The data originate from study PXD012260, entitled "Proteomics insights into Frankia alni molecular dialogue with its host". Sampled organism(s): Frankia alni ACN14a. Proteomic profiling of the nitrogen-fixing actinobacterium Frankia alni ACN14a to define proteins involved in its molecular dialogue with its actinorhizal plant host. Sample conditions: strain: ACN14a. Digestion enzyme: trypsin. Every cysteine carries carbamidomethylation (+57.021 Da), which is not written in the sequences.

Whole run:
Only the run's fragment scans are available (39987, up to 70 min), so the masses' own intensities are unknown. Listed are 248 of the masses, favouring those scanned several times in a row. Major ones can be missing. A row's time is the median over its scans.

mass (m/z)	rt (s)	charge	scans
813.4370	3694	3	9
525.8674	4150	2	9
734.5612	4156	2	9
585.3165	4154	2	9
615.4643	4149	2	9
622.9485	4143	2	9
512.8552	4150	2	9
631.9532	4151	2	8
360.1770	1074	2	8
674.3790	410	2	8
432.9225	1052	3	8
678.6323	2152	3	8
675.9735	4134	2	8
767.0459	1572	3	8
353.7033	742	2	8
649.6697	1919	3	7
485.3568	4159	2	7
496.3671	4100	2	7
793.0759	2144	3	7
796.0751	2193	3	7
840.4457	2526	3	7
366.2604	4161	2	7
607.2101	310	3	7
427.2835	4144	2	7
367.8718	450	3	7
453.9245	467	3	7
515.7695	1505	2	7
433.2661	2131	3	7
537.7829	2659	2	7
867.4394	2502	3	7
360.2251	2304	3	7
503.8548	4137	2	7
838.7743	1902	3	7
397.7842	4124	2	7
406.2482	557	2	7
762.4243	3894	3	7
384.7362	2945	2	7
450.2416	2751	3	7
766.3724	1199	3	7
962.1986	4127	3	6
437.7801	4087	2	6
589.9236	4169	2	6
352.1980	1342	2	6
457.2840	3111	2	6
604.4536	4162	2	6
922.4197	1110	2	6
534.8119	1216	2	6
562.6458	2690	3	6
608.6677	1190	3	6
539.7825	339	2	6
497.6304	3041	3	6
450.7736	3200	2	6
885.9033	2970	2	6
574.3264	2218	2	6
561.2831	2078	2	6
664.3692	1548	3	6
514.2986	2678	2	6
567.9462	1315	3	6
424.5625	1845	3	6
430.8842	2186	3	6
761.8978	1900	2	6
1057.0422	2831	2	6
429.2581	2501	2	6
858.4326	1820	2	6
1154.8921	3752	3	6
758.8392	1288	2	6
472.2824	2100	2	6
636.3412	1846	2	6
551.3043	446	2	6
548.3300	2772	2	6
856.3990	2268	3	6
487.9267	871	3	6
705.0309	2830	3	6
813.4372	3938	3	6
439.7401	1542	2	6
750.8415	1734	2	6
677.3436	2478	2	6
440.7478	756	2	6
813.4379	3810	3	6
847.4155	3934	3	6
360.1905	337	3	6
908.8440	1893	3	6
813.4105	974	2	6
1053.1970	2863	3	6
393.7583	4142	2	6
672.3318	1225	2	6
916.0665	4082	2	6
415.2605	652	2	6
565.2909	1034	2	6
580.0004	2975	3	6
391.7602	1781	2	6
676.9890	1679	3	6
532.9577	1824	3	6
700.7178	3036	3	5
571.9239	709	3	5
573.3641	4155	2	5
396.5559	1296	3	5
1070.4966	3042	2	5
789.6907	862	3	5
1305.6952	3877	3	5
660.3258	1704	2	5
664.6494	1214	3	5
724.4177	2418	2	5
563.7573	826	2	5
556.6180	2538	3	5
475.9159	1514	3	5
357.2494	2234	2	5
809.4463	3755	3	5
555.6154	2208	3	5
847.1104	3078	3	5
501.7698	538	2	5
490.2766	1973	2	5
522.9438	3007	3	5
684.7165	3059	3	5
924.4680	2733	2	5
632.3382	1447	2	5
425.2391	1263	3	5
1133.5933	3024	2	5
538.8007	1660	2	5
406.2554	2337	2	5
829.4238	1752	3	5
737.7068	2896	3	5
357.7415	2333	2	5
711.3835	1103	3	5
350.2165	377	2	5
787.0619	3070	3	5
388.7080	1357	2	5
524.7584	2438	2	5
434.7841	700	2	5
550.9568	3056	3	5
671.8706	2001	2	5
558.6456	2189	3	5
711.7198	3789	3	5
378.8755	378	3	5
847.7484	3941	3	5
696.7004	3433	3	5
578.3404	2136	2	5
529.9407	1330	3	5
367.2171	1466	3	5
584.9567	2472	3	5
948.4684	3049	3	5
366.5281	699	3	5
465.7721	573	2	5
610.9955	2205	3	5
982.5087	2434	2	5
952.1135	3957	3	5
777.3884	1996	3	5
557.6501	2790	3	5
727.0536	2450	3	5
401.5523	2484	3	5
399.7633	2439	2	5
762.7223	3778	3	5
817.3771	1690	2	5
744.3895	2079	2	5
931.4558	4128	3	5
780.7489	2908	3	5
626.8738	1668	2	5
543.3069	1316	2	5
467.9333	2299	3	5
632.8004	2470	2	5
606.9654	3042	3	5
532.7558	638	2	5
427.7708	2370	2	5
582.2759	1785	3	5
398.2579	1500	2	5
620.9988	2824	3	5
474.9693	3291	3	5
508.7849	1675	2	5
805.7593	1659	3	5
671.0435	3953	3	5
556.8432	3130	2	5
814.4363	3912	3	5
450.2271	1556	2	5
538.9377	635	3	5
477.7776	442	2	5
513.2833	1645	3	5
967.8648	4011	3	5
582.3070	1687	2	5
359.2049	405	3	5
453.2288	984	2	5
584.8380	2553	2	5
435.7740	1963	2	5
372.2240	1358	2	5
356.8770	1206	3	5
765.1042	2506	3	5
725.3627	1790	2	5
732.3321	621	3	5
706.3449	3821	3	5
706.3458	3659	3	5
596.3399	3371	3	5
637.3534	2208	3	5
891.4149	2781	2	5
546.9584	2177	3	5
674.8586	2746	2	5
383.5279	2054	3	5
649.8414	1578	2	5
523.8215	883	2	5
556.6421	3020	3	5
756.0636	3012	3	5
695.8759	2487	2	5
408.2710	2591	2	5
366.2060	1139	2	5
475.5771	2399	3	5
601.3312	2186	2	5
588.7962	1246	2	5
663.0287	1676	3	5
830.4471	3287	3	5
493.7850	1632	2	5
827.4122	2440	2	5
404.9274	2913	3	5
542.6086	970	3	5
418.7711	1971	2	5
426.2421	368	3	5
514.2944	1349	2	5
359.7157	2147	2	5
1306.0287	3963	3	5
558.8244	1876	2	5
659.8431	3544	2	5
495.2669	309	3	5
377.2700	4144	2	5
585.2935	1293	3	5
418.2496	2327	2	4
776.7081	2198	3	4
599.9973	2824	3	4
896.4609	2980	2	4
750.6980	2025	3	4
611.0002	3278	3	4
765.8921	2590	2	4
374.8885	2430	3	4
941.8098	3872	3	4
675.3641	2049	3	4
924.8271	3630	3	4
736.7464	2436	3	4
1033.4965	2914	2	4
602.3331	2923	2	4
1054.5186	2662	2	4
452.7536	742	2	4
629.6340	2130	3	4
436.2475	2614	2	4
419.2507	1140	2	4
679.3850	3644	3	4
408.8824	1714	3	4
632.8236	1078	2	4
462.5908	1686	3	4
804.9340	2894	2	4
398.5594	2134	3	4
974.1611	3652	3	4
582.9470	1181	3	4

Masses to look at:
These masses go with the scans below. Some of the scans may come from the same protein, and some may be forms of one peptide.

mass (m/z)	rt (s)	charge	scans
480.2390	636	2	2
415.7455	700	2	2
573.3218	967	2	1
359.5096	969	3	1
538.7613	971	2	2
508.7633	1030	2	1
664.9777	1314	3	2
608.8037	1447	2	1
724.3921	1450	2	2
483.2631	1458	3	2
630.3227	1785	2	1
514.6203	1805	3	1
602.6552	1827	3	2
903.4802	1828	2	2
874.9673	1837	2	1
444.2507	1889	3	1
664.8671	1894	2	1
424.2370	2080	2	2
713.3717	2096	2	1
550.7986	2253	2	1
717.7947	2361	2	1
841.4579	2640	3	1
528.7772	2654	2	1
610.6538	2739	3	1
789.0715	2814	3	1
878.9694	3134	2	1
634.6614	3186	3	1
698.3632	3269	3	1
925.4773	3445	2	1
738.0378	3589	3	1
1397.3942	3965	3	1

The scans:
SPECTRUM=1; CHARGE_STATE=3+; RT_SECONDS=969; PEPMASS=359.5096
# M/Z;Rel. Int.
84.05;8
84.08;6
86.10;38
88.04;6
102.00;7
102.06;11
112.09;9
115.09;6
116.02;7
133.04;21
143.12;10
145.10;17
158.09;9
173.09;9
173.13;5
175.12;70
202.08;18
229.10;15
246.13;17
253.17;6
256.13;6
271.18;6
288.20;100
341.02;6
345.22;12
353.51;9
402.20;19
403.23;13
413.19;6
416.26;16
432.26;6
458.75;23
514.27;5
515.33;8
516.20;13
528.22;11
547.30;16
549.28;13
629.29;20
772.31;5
Assignments:
175.12  y1 +R
288.20  y2 +L
403.23  y3 +D
402.20  y6++ +RDE
458.75  y7++ +L
158.09  y1-NH3
271.18  y2-NH3
514.27  y4-H2O
629.29  y5-H2O
413.19  b3-NH3
528.22  b4-NH3
133.04  a1
246.13  a2
353.51  precursor-H2O+++
516.20  internal RDED
84.05  imm. E-H2O
86.10  imm. L/I
88.04  imm. D
102.06  imm. E
112.09  imm. R-NH3
Matches: {"CLRDEDLR": "99%"}
Source protein: Aspartate--tRNA(Asp/Asn) ligase (aspS, Q0RRF5)

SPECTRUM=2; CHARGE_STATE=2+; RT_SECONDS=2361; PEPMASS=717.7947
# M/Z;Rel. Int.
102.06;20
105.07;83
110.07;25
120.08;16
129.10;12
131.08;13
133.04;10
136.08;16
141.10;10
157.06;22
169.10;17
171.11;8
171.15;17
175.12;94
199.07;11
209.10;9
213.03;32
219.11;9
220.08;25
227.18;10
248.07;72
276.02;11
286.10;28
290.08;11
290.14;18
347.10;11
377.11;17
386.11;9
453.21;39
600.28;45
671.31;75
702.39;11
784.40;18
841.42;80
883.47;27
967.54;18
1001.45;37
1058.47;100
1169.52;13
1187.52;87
Assignments:
175.12  y1 +R
290.14  y2 +D
453.21  y3 +Y
600.28  y4 +F
671.31  y5 +A
784.40  y6 +L
841.42  y7 +G
1001.45  y8 +C
1058.47  y9 +G
1187.52  y10 +E
248.07  b2 +SC
377.11  b3 +E
1169.52  y10-H2O
220.08  a2
171.11  internal GL
219.11  internal AF
290.08  internal CE
347.10  internal CEG
102.06  imm. E
120.08  imm. F
133.04  imm. C(cam)
136.08  imm. Y
Matches: {"SCEGCGLAFYDR": "99%"}
Source protein: Zinc finger CGNR domain-containing protein (FRAAL5391, Q0RET2)

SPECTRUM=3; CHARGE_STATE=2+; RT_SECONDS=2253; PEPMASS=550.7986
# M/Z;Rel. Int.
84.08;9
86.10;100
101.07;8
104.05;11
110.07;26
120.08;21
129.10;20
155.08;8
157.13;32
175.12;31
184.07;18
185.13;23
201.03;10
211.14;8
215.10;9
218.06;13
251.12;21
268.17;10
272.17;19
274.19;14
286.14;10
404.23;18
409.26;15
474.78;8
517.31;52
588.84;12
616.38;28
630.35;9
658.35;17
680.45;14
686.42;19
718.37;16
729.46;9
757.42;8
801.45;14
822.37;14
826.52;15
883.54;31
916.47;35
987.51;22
Assignments:
175.12  y1 +R
404.23  y4 +TAG
517.31  y5 +L
616.38  y6 +V
729.46  y7 +L
826.52  y8 +P
883.54  y9 +G
218.06  b2 +GC
268.17  internal GPL
86.10  imm. L/I
Matches: {"GCGPLVLTAGR": "99%"}
Source protein: 1,4-dihydroxy-6-naphtoate synthase (mqnD, Q0RB30)

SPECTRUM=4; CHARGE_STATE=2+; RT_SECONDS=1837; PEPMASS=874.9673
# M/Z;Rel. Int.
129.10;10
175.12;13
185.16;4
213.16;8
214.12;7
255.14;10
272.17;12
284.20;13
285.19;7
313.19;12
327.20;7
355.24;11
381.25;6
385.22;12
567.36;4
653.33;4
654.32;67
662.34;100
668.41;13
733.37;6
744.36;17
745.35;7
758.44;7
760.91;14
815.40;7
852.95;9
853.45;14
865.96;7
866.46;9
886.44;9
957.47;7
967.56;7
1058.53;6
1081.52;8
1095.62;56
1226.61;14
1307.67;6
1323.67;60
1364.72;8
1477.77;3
Assignments:
175.12  y1 +R
744.36  y8
815.40  y9 +A
886.44  y10 +A
957.47  y11 +A
1058.53  y12 +T
1226.61  y14 +PA
1323.67  y15 +P
662.34  y15++
733.37  y17++ +AA
213.16  b2 +VI
284.20  b3 +A
355.24  b4 +A
653.33  y15-H2O++
185.16  a2
865.96  precursor-H2O++
866.46  precursor-NH3++
214.12  internal AAA
327.20  internal IAAA
Matches: {"VIAAAPPATAAAPASAGGER": "99%"}
Source protein: Aspartate--tRNA(Asp/Asn) ligase (aspS, Q0RRF5)

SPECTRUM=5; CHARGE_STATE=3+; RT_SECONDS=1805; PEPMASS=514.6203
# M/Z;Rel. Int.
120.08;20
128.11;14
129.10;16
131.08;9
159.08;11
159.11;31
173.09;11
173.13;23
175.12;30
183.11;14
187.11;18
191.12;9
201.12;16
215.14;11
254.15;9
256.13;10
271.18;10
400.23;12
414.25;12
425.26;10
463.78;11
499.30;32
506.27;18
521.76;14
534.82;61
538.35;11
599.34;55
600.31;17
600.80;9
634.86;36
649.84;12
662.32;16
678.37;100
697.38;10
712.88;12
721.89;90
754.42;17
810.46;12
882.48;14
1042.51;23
Assignments:
175.12  y1 +R
400.23  y4 +PAG
414.25  y8++
463.78  y9++ +V
499.30  y10++ +A
534.82  y11++ +A
599.34  y12++ +E
634.86  y13++ +A
678.37  y14++ +S
721.89  y15++ +S
187.11  b2 +VS
697.38  y7-NH3
810.46  y8-NH3
712.88  y15-H2O++
256.13  b3-H2O
159.11  a2
131.08  internal SA-CO
159.08  internal SA
Matches: {"VSSAEAAVLSARPAGR": "99%"}
Source protein: Protein kinase domain-containing protein (FRAAL0245, Q0RU22)
Likely co-fragmented peptide: VTAAGVCQTDIHIR [z=3] - b2 201.12, y3 425.26, y4 538.35, y6 754.42, y7 882.48, y8 1042.51

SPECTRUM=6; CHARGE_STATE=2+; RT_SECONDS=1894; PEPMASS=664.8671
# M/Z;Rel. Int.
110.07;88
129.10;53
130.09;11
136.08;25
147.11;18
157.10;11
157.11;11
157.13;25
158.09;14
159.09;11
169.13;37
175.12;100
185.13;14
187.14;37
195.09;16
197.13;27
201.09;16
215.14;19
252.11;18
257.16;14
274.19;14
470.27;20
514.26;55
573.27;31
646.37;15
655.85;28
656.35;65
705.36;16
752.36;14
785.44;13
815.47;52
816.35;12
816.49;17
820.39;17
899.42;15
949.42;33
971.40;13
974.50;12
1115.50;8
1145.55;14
Assignments:
175.12  y1 +R
274.19  y2 +V
815.47  y9
514.26  b4
157.11  y1-H2O
158.09  y1-NH3
257.16  y2-NH3
655.85  precursor-H2O++
656.35  precursor-NH3++
Matches: {"RELDGAALSAAVR": "90%"}
Source protein: 1,4-dihydroxy-6-naphtoate synthase (mqnD, Q0RB30)

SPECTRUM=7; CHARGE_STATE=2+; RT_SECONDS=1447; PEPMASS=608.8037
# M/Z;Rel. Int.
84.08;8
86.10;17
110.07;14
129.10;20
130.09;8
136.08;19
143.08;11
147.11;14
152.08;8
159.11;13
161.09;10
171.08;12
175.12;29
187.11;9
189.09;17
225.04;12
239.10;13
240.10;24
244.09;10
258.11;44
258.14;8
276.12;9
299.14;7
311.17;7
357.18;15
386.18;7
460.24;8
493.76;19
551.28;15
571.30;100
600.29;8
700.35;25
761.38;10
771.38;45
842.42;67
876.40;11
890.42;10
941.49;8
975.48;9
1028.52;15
Assignments:
175.12  y1 +R
571.30  y5
700.35  y6 +E
771.38  y7 +A
842.42  y8 +A
941.49  y9 +V
1028.52  y10 +S
189.09  b2 +ST
276.12  b3 +S
386.18  y3-NH3
171.08  b2-H2O
258.11  b3-H2O
357.18  b4-H2O
161.09  a2
600.29  precursor-NH3++
143.08  internal AA
159.11  internal SV-CO
187.11  internal SV
Matches: {"STSVAAEPAPMR": "99%"}
Source protein: Zinc finger CGNR domain-containing protein (FRAAL5391, Q0RET2)

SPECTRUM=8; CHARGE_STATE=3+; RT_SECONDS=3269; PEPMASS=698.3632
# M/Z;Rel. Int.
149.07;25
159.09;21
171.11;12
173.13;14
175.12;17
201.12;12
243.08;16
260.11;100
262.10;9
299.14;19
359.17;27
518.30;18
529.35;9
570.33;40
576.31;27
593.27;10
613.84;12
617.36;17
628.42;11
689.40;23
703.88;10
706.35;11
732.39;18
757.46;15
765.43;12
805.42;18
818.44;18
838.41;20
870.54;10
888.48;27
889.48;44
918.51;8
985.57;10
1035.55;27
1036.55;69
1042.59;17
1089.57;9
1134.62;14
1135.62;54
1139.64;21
Assignments:
175.12  y1 +R
576.31  y6
689.40  y7 +L
818.44  y8 +E
593.27  b5
706.35  b6 +L
805.42  b7 +V
918.51  b8 +L
1089.57  b10 +NG
159.09  imm. W
Matches: {"SRAYDLVLNGWELGSGSIR": "99%"}
Source protein: Aspartate--tRNA(Asp/Asn) ligase (aspS, Q0RRF5)
Likely co-fragmented peptide: MQVFGVDVGGSGIK [z=2] - b2 260.11, b3 359.17, y6 518.30, y7 617.36, y8 732.39, y10 888.48, y11 1035.55, y12 1134.62

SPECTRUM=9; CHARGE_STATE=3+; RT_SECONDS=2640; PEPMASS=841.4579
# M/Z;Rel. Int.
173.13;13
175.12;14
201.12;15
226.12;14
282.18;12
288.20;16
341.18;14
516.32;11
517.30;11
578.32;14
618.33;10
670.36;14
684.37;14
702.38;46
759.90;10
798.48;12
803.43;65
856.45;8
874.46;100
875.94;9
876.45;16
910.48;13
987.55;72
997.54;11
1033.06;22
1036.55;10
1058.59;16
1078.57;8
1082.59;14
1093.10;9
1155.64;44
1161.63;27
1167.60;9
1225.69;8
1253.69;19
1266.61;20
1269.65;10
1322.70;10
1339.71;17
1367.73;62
Assignments:
175.12  y1 +R
288.20  y2 +L
516.32  y4 +VE
702.38  y6 +GE
803.43  y7 +T
874.46  y8 +A
987.55  y9 +L
1058.59  y10 +A
1155.64  y11 +P
578.32  y11++
997.54  y19++
1033.06  y20++ +A
1082.59  y21++ +V
1161.63  y23++ +GT
201.12  b2 +VT
798.48  b8
1253.69  b13
1367.73  b14 +N
684.37  b14++
856.45  y8-H2O
1322.70  y13-H2O
341.18  b4-H2O
759.90  b16-NH3++
173.13  a2
1225.69  a13
282.18  internal PAL
Matches: {"VTGTVAIRPEGTANPALATGEVELR": "99%"}
Source protein: Aspartate--tRNA(Asp/Asn) ligase (aspS, Q0RRF5)

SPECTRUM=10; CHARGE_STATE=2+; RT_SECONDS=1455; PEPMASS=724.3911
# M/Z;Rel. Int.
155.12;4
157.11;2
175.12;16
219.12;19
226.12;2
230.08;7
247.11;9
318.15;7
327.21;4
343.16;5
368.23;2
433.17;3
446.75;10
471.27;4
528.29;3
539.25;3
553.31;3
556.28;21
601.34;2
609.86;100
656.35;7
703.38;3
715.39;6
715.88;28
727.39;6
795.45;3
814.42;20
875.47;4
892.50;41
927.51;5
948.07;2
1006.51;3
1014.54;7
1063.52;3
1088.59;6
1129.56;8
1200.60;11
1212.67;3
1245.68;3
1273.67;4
Assignments:
175.12  y1 +R
795.45  y8
892.50  y9 +P
446.75  y9++
553.31  y11++ +GR
609.86  y12++ +L
230.08  b2 +ND
343.16  b3 +L
556.28  b5 +GR
1006.51  b10
1063.52  b11 +G
1273.67  b13 +PL
157.11  y1-H2O
368.23  y3-NH3
875.47  y9-NH3
1088.59  y11-NH3
601.34  y12-NH3++
539.25  b5-NH3
528.29  a5
1245.68  a13
715.39  precursor-H2O++
715.88  precursor-NH3++
226.12  internal PAG
327.21  internal LGR
Matches: {"NDLGRPPAGQGPLR": "99%"}
Source protein: Aspartate--tRNA(Asp/Asn) ligase (aspS, Q0RRF5)

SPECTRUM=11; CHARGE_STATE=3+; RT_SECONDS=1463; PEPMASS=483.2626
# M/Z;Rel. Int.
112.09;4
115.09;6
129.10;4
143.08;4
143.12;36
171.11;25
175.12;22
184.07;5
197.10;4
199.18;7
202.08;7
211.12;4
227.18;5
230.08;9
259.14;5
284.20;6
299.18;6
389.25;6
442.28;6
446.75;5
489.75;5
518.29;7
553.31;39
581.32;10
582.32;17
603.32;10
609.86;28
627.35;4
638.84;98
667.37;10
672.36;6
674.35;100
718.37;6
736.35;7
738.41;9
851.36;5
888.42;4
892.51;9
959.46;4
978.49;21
The same neutral mass as scan 10, in a different charge state and at about the same time. The peaks in common include scan 10's b2, y1, y9, y9++, y11++ and y12++.
Assignments:
175.12  y1 +R
442.28  y4 +GPL
627.35  y6 +GQ
892.51  y9 +PPA
446.75  y9++
553.31  y11++ +GR
609.86  y12++ +L
667.37  y13++ +D
230.08  b2 +ND
202.08  a2
112.09  imm. R-NH3
Matches: {"NDLGRPPAGQGPLR": "95%"}
Source protein: Aspartate--tRNA(Asp/Asn) ligase (aspS, Q0RRF5)
Likely co-fragmented peptide: VAAARPYAEEITR [z=3] - b2 171.11, y3 389.25, y4 518.29, y6 718.37, y8 978.49

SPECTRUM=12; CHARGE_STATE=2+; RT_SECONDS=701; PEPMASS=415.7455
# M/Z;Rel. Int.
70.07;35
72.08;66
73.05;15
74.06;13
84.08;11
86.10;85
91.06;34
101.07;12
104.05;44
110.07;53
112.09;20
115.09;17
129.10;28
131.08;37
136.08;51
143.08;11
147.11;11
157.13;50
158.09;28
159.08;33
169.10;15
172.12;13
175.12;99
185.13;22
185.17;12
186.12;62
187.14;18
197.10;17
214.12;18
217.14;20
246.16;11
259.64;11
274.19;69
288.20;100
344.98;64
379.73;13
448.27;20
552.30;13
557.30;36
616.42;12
Assignments: no ion series assigned
Matches: no confident match

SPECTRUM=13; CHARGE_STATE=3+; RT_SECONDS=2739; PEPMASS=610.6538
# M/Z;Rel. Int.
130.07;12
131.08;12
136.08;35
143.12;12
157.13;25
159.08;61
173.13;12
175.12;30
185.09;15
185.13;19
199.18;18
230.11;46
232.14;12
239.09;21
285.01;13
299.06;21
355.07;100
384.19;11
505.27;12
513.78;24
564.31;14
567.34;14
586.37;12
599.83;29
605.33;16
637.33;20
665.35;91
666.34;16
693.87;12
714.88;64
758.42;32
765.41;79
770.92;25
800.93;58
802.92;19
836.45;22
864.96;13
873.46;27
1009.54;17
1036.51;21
Assignments:
175.12  y1 +R
513.78  y8++
564.31  y9++ +T
599.83  y10++ +A
665.35  y11++ +M
714.88  y12++ +V
765.41  y13++ +T
800.93  y14++ +A
836.45  y15++ +A
864.96  y16++ +G
159.08  b2 +TG
230.11  b3 +A
1009.54  y8-NH3
505.27  y8-NH3++
384.19  b5-H2O
131.08  a2
Matches: {"TGAATVMATPPRPAWFR": "99%"}
Source protein: Protein kinase domain-containing protein (FRAAL0245, Q0RU22)

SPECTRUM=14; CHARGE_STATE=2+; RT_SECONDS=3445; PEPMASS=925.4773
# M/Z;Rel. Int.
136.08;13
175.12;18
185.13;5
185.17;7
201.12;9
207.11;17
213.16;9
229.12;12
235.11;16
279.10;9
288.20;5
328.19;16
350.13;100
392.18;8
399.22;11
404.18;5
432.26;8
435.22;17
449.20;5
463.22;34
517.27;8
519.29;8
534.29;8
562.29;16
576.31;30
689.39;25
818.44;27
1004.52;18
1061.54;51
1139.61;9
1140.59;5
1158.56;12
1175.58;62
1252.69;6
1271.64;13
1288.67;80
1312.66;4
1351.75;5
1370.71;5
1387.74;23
Relative to scan 8, this peptide measures about 243.13 Da lighter. Recurring here: that scan's y1, y6, y7 and y8. Moved by the same mass: that scan's b5 to 350.13 (b3 here), b6 to 463.22 (b4 here), b7 to 562.29 (b5 here).
Assignments:
175.12  y1 +R
288.20  y2 +I
432.26  y4 +GS
519.29  y5 +S
576.31  y6 +G
689.39  y7 +L
818.44  y8 +E
1004.52  y9 +W
1061.54  y10 +G
1175.58  y11 +N
1288.67  y12 +L
1387.74  y13 +V
235.11  b2 +AY
350.13  b3 +D
463.22  b4 +L
562.29  b5 +V
1158.56  y11-NH3
1271.64  y12-NH3
1370.71  y13-NH3
207.11  a2
435.22  a4
534.29  a5
185.17  internal LV-CO
201.12  internal SI
213.16  internal LV
229.12  internal DL
279.10  internal YD
328.19  internal DLV
392.18  internal YDL
136.08  imm. Y
Matches: {"AYDLVLNGWELGSGSIR": "99%"}
Source protein: Aspartate--tRNA(Asp/Asn) ligase (aspS, Q0RRF5)

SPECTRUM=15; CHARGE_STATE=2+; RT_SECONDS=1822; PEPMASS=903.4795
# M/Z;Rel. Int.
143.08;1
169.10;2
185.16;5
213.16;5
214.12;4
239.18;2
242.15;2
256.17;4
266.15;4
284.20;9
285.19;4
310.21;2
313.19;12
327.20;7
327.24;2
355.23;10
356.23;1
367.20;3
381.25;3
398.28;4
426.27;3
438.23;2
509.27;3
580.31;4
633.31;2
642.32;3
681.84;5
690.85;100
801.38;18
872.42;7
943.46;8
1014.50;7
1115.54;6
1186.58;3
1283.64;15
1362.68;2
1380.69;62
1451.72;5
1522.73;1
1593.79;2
Compared with scan 4, the neutral mass is about 57.02 Da heavier. The peaks in common include scan 4's b2, b3 and b4. Shifted by that mass: that scan's y8 to 801.38 (y9 here), y9 to 872.42 (y10 here), y10 to 943.46 (y11 here), y11 to 1014.50 (y12 here), y12 to 1115.54 (y13 here).
Assignments:
801.38  y9
872.42  y10 +A
943.46  y11 +A
1014.50  y12 +A
1115.54  y13 +T
1186.58  y14 +A
1283.64  y15 +P
642.32  y15++
1380.69  y16 +P
690.85  y16++
1451.72  y17 +A
1593.79  y19 +AA
213.16  b2 +VI
284.20  b3 +A
355.23  b4 +A
426.27  b5 +A
1362.68  y16-H2O
681.84  y16-H2O++
185.16  a2
327.24  a4
398.28  a5
169.10  internal AP
214.12  internal AAA
256.17  internal IAA
266.15  internal APP
367.20  internal PPAT
438.23  internal PPATA
509.27  internal PPATAA
Matches: {"VIAAAPPATAAAPASAGGERG": "99%"}
Source protein: Aspartate--tRNA(Asp/Asn) ligase (aspS, Q0RRF5)

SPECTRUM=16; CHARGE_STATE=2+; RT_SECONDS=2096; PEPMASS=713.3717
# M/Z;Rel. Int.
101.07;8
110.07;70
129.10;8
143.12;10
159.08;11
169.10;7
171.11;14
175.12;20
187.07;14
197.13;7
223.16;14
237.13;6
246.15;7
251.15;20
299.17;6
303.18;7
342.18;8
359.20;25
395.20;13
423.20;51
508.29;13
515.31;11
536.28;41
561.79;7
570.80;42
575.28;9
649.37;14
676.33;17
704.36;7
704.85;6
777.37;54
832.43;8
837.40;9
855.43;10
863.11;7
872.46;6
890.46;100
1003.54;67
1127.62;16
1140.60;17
Assignments:
175.12  y1 +R
359.20  y3 +PS
575.28  y5 +SE
676.33  y6 +T
777.37  y7 +T
890.46  y8 +L
1003.54  y9 +L
1140.60  y10 +H
570.80  y10++
187.07  b2 +DA
423.20  b4 +VH
536.28  b5 +L
649.37  b6 +L
342.18  y3-NH3
872.46  y8-H2O
561.79  y10-H2O++
159.08  a2
395.20  a4
704.36  precursor-H2O++
143.12  internal AV-CO
171.11  internal AV
223.16  internal HL-CO
237.13  internal VH
251.15  internal HL
110.07  imm. H
Matches: {"DAVHLLTTSEPSR": "99%"}
Source protein: Zinc finger CGNR domain-containing protein (FRAAL5391, Q0RET2)

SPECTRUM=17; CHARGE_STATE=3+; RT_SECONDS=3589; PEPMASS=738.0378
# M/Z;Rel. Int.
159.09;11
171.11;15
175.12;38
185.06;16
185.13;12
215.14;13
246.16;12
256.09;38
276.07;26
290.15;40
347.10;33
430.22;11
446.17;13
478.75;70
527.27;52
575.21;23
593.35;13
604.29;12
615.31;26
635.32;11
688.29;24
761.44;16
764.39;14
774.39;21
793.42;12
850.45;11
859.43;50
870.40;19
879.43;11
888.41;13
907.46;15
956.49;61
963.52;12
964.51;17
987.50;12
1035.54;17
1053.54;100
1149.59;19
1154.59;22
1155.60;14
Assignments:
175.12  y1 +R
290.15  y2 +D
615.31  y5 +PLD
859.43  y7 +PF
430.22  y7++
956.49  y8 +P
478.75  y8++
1053.54  y9 +P
527.27  y9++
1154.59  y10 +T
276.07  b2 +DC
347.10  b3 +A
446.17  b4 +V
575.21  b5 +E
688.29  b6 +I
888.41  b8 +LS
1035.54  y9-H2O
870.40  b8-H2O
171.11  internal AV
Matches: {"DCAVEILSVATPPPFPLDDR": "99%"}
Source protein: Aspartate--tRNA(Asp/Asn) ligase (aspS, Q0RRF5)

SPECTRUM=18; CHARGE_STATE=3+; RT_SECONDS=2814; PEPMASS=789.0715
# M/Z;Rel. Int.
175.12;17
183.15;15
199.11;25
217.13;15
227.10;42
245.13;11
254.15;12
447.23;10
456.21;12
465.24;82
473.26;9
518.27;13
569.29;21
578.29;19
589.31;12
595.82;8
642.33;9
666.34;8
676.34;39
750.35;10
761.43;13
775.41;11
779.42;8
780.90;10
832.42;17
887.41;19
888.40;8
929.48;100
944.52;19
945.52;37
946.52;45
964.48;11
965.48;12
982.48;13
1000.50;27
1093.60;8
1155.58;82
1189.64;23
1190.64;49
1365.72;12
Assignments:
175.12  y1 +R
447.23  y4 +SGQ
518.27  y5 +A
589.31  y6 +A
676.34  y7 +S
775.41  y8 +V
832.42  y9 +G
929.48  y10 +P
465.24  y10++
1155.58  y12 +PE
578.29  y12++
1365.72  y14 +PI
887.41  b9
1000.50  b10 +L
569.29  y12-H2O++
982.48  b10-H2O
199.11  internal PE-CO
227.10  internal PE
254.15  internal PGV
Matches: {"TTTQPATGELPIPEPGVSAASGQR": "90%"}
Source protein: Aspartate--tRNA(Asp/Asn) ligase (aspS, Q0RRF5)

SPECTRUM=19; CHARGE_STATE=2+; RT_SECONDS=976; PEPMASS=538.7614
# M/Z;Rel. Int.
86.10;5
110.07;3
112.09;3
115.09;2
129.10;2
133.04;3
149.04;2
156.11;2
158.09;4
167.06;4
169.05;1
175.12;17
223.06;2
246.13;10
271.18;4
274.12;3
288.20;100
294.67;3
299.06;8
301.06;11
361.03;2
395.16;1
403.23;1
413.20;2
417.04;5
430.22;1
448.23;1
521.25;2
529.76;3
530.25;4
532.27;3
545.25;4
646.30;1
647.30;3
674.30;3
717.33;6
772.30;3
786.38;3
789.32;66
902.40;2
The same neutral mass as scan 1, at another charge and at about the same time. Recurring here: that scan's y1, y2 and y3.
Assignments:
175.12  y1 +R
288.20  y2 +L
403.23  y3 +D
532.27  y4 +E
647.30  y5 +D
274.12  b2 +CL
430.22  b3 +R
545.25  b4 +D
674.30  b5 +E
789.32  b6 +D
395.16  b6++
902.40  b7 +L
158.09  y1-NH3
271.18  y2-NH3
786.38  y6-NH3
413.20  b3-NH3
772.30  b6-NH3
133.04  a1
246.13  a2
646.30  a5
529.76  precursor-H2O++
530.25  precursor-NH3++
86.10  imm. L/I
112.09  imm. R-NH3
Matches: {"CLRDEDLR": "99%"}
Source protein: Aspartate--tRNA(Asp/Asn) ligase (aspS, Q0RRF5)

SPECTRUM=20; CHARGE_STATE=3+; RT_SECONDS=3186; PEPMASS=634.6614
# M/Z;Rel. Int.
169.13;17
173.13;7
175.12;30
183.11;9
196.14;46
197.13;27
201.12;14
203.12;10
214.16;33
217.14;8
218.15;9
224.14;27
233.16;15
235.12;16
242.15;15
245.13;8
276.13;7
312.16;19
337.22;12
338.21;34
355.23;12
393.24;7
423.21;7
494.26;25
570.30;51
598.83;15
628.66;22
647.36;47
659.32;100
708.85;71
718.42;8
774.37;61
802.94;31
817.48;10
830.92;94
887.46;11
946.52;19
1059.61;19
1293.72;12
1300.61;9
Assignments:
175.12  y1 +R
494.26  y7++
659.32  y11++
708.85  y12++ +V
774.37  y13++ +M
830.92  y14++ +L
887.46  y15++ +L
242.15  b2 +QL
355.23  b3 +L
1300.61  y11-NH3
224.14  b2-H2O
337.22  b3-H2O
338.21  b3-NH3
214.16  a2
628.66  precursor-H2O+++
217.14  internal LM-CO
245.13  internal LM
276.13  internal FQ
Matches: {"QLLMVGGTDRYFQFAR": "90%"}
Source protein: Aspartate--tRNA(Asp/Asn) ligase (aspS, Q0RRF5)
Likely co-fragmented peptide: ISVPVDPHLEVTEIVTR [z=3] - b2 201.12, y7 817.48, y8 946.52, y9 1059.61, y11 1293.72

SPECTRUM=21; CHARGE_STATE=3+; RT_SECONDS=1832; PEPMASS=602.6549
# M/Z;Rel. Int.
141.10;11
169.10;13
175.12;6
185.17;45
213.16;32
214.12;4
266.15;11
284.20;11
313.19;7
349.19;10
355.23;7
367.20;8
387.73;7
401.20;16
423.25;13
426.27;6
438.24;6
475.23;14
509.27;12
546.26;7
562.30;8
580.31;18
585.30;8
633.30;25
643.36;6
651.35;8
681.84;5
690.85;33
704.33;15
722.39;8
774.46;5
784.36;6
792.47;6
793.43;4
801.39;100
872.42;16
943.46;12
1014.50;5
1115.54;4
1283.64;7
The same neutral mass as scan 15, in a different charge state and at about the same time. The peaks in common include that scan's b5, y9, y10, y11, y12, y13, y15 and y16++.
Assignments:
475.23  y5
546.26  y6 +A
633.30  y7 +S
704.33  y8 +A
801.39  y9 +P
401.20  y9++
872.42  y10 +A
943.46  y11 +A
1014.50  y12 +A
1115.54  y13 +T
1283.64  y15 +PA
690.85  y16++ +P
213.16  b2 +VI
284.20  b3 +A
355.23  b4 +A
426.27  b5 +A
792.47  b9
784.36  y9-NH3
681.84  y16-H2O++
774.46  b9-H2O
185.17  a2
141.10  internal AP-CO
169.10  internal AP
214.12  internal AAA
266.15  internal APP
367.20  internal PPAT
438.24  internal PPATA
509.27  internal PPATAA
Matches: {"VIAAAPPATAAAPASAGGERG": "99%"}
Source protein: Aspartate--tRNA(Asp/Asn) ligase (aspS, Q0RRF5)

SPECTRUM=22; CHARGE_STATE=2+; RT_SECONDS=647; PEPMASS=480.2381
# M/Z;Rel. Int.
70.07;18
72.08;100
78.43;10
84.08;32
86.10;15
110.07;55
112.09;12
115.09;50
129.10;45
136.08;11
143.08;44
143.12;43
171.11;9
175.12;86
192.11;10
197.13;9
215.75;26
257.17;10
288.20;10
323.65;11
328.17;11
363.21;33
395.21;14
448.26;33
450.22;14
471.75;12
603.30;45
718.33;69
Assignments:
175.12  y1 +R
603.30  y5
718.33  y6 +D
143.08  b2 +AA
115.09  a2
143.12  internal AV-CO
171.11  internal AV
72.08  imm. V
110.07  imm. H
112.09  imm. R-NH3
136.08  imm. Y
Matches: {"AAVDGYHAR": "75%"}
Source protein: Siderophore biosynthetic enzyme (FRAAL6425, Q0RBY2), if the peptide is right

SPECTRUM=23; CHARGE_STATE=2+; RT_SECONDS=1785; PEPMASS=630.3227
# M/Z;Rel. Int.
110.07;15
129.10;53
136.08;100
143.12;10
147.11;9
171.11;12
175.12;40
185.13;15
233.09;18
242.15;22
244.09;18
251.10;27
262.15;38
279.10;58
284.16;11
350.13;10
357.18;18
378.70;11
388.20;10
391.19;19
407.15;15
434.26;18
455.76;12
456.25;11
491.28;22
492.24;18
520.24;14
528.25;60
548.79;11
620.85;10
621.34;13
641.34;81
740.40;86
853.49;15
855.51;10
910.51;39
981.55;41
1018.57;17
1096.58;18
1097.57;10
Assignments:
175.12  y1 +R
262.15  y2 +S
391.19  y3 +E
528.25  y4 +H
641.34  y5 +I
740.40  y6 +V
853.49  y7 +L
910.51  y8 +G
455.76  y8++
981.55  y9 +A
491.28  y9++
1096.58  y10 +D
548.79  y10++
279.10  b2 +YD
350.13  b3 +A
407.15  b4 +G
520.24  b5 +L
251.10  a2
492.24  a5
143.12  internal GL-CO
171.11  internal GL
242.15  internal AGL
244.09  internal DAG
357.18  internal DAGL
110.07  imm. H
136.08  imm. Y
Matches: {"YDAGLVIHESR": "99%"}
Source protein: 1,4-dihydroxy-6-naphtoate synthase (mqnD, Q0RB30)

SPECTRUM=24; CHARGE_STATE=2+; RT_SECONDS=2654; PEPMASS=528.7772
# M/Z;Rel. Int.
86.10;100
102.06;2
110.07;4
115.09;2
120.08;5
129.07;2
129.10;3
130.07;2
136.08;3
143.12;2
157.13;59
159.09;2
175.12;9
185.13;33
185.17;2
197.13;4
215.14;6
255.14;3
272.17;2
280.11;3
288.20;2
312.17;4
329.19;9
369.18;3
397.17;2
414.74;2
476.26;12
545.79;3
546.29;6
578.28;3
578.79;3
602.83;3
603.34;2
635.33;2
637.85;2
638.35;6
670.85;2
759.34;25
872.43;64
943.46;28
Assignments: no ion series assigned
Matches: no confident match

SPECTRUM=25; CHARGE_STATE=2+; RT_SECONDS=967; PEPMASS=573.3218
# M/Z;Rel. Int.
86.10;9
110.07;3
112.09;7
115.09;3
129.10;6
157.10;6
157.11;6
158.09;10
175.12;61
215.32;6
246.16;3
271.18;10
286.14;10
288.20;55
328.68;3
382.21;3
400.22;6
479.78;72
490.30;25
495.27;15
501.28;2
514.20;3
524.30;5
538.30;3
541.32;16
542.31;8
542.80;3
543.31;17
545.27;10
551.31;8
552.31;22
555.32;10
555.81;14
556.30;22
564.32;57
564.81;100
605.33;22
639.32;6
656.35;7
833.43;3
Assignments:
175.12  y1 +R
490.30  y4 +LTT
605.33  y5 +D
833.43  y7 +LD
495.27  y8++ +R
541.32  b4
656.35  b5 +D
328.68  b5++
157.11  y1-H2O
158.09  y1-NH3
524.30  b4-NH3
639.32  b5-NH3
564.32  precursor-H2O++
564.81  precursor-NH3++
86.10  imm. L/I
112.09  imm. R-NH3
Matches: {"RRLDDLTTR": "99%"}
Source protein: Aspartate--tRNA(Asp/Asn) ligase (aspS, Q0RRF5)

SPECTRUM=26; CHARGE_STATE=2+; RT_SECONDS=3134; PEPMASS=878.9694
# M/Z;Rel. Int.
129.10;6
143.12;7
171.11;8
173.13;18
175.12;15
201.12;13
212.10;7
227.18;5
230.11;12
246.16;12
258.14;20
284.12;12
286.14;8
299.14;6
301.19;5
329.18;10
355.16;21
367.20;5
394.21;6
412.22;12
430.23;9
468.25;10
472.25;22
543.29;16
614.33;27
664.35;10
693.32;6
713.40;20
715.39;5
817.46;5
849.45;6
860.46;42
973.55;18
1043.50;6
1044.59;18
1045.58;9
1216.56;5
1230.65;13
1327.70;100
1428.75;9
Assignments:
175.12  y1 +R
246.16  y2 +A
472.25  y4 +PE
543.29  y5 +A
614.33  y6 +A
713.40  y7 +V
860.46  y8 +F
973.55  y9 +I
1044.59  y10 +A
1230.65  y12 +GE
1327.70  y13 +P
664.35  y13++
1428.75  y14 +T
201.12  b2 +SL
258.14  b3 +G
329.18  b4 +A
430.23  b5 +T
412.22  b5-H2O
173.13  a2
301.19  a4
143.12  internal LG-CO
171.11  internal LG
212.10  internal GAT-H2O
230.11  internal GAT
284.12  internal PGE
355.16  internal PGEA
468.25  internal PGEAI
Matches: {"SLGATPGEAIFVAAPEAR": "99%"}
Source protein: Dioxygenase (FRAAL0273, Q0RTZ5)

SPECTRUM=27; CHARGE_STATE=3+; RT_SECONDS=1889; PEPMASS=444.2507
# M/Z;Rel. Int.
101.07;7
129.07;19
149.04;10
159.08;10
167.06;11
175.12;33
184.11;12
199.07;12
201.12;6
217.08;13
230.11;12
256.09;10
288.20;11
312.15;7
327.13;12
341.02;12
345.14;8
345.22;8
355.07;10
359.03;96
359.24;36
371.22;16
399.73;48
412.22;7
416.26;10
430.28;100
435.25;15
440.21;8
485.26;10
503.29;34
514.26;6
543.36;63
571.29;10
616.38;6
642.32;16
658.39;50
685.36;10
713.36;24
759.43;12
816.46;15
Assignments:
175.12  y1 +R
345.22  y3 +AV
416.26  y4 +A
503.29  y5 +S
616.38  y6 +L
514.26  b4
571.29  b5 +G
642.32  b6 +A
713.36  b7 +A
371.22  y8-NH3++
399.73  y9-NH3++
685.36  a7
230.11  internal SAA
Matches: {"RELDGAALSAAVR as its M+2 isotope": "99%"}
Source protein: 1,4-dihydroxy-6-naphtoate synthase (mqnD, Q0RB30)

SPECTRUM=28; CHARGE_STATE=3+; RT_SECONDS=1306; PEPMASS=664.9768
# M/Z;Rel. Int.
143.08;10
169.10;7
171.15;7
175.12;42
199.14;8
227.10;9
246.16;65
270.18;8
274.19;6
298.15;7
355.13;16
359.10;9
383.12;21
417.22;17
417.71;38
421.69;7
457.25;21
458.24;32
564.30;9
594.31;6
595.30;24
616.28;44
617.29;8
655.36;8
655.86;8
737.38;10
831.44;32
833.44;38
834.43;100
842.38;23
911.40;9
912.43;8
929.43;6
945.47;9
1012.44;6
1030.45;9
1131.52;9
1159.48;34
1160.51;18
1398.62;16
Assignments: no ion series assigned
Matches: unknown

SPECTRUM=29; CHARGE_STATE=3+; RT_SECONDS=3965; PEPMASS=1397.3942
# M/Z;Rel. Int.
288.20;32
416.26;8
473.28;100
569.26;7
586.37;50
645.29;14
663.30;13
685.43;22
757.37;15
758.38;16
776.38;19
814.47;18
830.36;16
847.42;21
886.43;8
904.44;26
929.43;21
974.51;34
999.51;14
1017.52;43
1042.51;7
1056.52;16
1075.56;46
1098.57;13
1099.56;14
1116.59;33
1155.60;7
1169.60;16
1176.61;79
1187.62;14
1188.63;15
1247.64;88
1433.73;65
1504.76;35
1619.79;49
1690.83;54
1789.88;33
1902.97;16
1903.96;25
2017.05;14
Assignments:
288.20  y2 +LR
416.26  y3 +Q
473.28  y4 +G
586.37  y5 +L
685.43  y6 +V
814.47  y7 +E
974.51  y8 +C
1075.56  y9 +T
1176.61  y10 +T
1247.64  y11 +A
1433.73  y12 +W
1504.76  y13 +A
1619.79  y14 +D
1690.83  y15 +A
1789.88  y16 +V
1902.97  y17 +L
663.30  b6
776.38  b7 +L
847.42  b8 +A
904.44  b9 +G
1017.52  b10 +I
1116.59  b11 +V
1187.62  b12 +A
645.29  b6-H2O
758.38  b7-H2O
886.43  b9-H2O
999.51  b10-H2O
1098.57  b11-H2O
1169.60  b12-H2O
1188.63  b12 13C
1903.96  y17 13C
Matches: {"FLSADELAGIVAATDAVEGDLLLLVADAWATTCEVLGQLR as its M+3 isotope": "99%"}
Source protein: Aspartate--tRNA(Asp/Asn) ligase (aspS, Q0RRF5)

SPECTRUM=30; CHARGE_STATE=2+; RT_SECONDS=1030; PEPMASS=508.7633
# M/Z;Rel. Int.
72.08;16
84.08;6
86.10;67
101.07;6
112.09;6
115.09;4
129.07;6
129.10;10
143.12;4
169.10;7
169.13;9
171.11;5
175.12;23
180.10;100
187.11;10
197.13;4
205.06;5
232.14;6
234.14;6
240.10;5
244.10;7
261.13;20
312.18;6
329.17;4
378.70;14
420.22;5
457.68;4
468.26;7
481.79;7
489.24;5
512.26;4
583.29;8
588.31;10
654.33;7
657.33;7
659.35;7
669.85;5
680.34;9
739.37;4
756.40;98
Assignments:
175.12  y1 +R
232.14  y2 +G
489.24  y4 +QE
588.31  y5 +V
659.35  y6 +A
756.40  y7 +P
378.70  y7++
261.13  b2 +IM[Oxidation]
739.37  y7-NH3
197.13  b2-CH4SO
143.12  internal AV-CO
169.10  internal PA
171.11  internal AV
72.08  imm. V
86.10  imm. L/I
101.07  imm. Q
112.09  imm. R-NH3
Matches: {"IM[Oxidation]PAVQEGR": "99%"}
Source protein: 1,4-dihydroxy-6-naphtoate synthase (mqnD, Q0RB30)

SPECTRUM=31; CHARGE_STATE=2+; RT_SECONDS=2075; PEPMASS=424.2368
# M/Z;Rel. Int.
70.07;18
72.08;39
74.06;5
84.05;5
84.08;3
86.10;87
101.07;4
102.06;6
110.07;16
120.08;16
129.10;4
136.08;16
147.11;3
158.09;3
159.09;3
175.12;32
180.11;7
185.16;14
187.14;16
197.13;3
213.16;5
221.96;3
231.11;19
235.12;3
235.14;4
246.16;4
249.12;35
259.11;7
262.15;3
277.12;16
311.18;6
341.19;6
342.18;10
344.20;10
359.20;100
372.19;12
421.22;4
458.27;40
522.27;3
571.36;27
Assignments:
175.12  y1 +R
262.15  y2 +S
359.20  y3 +P
458.27  y4 +V
571.36  y5 +I
277.12  b2 +EF
158.09  y1-NH3
341.19  y3-H2O
342.18  y3-NH3
259.11  b2-H2O
372.19  b3-H2O
102.06  a1
249.12  a2
185.16  internal IV-CO
197.13  internal VP
213.16  internal IV
70.07  imm. P
72.08  imm. V
84.05  imm. E-H2O
86.10  imm. L/I
120.08  imm. F
Matches: {"EFIVPSR": "99%"}
Source protein: Aspartate--tRNA(Asp/Asn) ligase (aspS, Q0RRF5)

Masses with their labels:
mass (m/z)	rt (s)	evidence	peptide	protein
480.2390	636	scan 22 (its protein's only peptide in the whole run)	AAVDGYHAR (uncertain)	Siderophore biosynthetic enzyme (Q0RBY2), if the peptide is right (rests on one peptide)
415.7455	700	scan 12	unlabelled	-
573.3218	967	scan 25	RRLDDLTTR	aspS
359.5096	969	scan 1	CLRDEDLR	aspS
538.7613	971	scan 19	CLRDEDLR	aspS
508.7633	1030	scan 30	IM[Oxidation]PAVQEGR	mqnD
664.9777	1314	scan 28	unlabelled	-
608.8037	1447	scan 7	STSVAAEPAPMR	Zinc finger CGNR domain-containing protein (Q0RET2)
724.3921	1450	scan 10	NDLGRPPAGQGPLR	aspS
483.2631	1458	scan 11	NDLGRPPAGQGPLR	aspS
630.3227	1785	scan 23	YDAGLVIHESR	mqnD
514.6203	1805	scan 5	VSSAEAAVLSARPAGR	Protein kinase domain-containing protein (Q0RU22)
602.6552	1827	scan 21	VIAAAPPATAAAPASAGGERG	aspS
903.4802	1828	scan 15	VIAAAPPATAAAPASAGGERG	aspS
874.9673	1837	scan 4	VIAAAPPATAAAPASAGGER	aspS
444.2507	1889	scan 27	RELDGAALSAAVR as its M+2 isotope	mqnD
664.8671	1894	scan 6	RELDGAALSAAVR	mqnD
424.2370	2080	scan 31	EFIVPSR	aspS
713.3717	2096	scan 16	DAVHLLTTSEPSR	Zinc finger CGNR domain-containing protein (Q0RET2)
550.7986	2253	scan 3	GCGPLVLTAGR	mqnD
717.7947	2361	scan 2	SCEGCGLAFYDR	Zinc finger CGNR domain-containing protein (Q0RET2)
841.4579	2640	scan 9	VTGTVAIRPEGTANPALATGEVELR	aspS
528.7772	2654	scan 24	unlabelled	-
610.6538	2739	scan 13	TGAATVMATPPRPAWFR	Protein kinase domain-containing protein (Q0RU22)
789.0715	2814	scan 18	TTTQPATGELPIPEPGVSAASGQR	aspS
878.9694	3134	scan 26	SLGATPGEAIFVAAPEAR	Dioxygenase (Q0RTZ5)
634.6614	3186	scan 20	QLLMVGGTDRYFQFAR	aspS
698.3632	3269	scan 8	SRAYDLVLNGWELGSGSIR	aspS
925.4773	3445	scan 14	AYDLVLNGWELGSGSIR	aspS
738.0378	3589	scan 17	DCAVEILSVATPPPFPLDDR	aspS
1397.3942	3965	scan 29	FLSADELAGIVAATDAVEGDLLLLVADAWATTCEVLGQLR as its M+3 isotope	aspS

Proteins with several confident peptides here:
- Scans 1, 4, 8, 9, 10, 11, 14, 15, 17, 18, 19, 20, 21, 25, 29 and 31: 13 peptides of Aspartate--tRNA(Asp/Asn) ligase (aspS, Q0RRF5). These scans cover residues 2-25, 91-135, 198-204, 222-245, 351-359, 386-439, 486-504 and 598-618 of its 618 residues.
- Scans 2, 7 and 16: 3 peptides of Zinc finger CGNR domain-containing protein (FRAAL5391, Q0RET2). These scans cover residues 2-13, 138-150 and 153-164 of its 230 residues.
- Scans 3, 6, 23, 27 and 30: 4 peptides of 1,4-dihydroxy-6-naphtoate synthase (mqnD, Q0RB30). These scans cover residues 91-101, 142-161 and 196-208 of its 281 residues.
- Scans 5 and 13: 2 peptides of Protein kinase domain-containing protein (FRAAL0245, Q0RU22). These scans cover residues 235-251 and 293-308 of its 485 residues.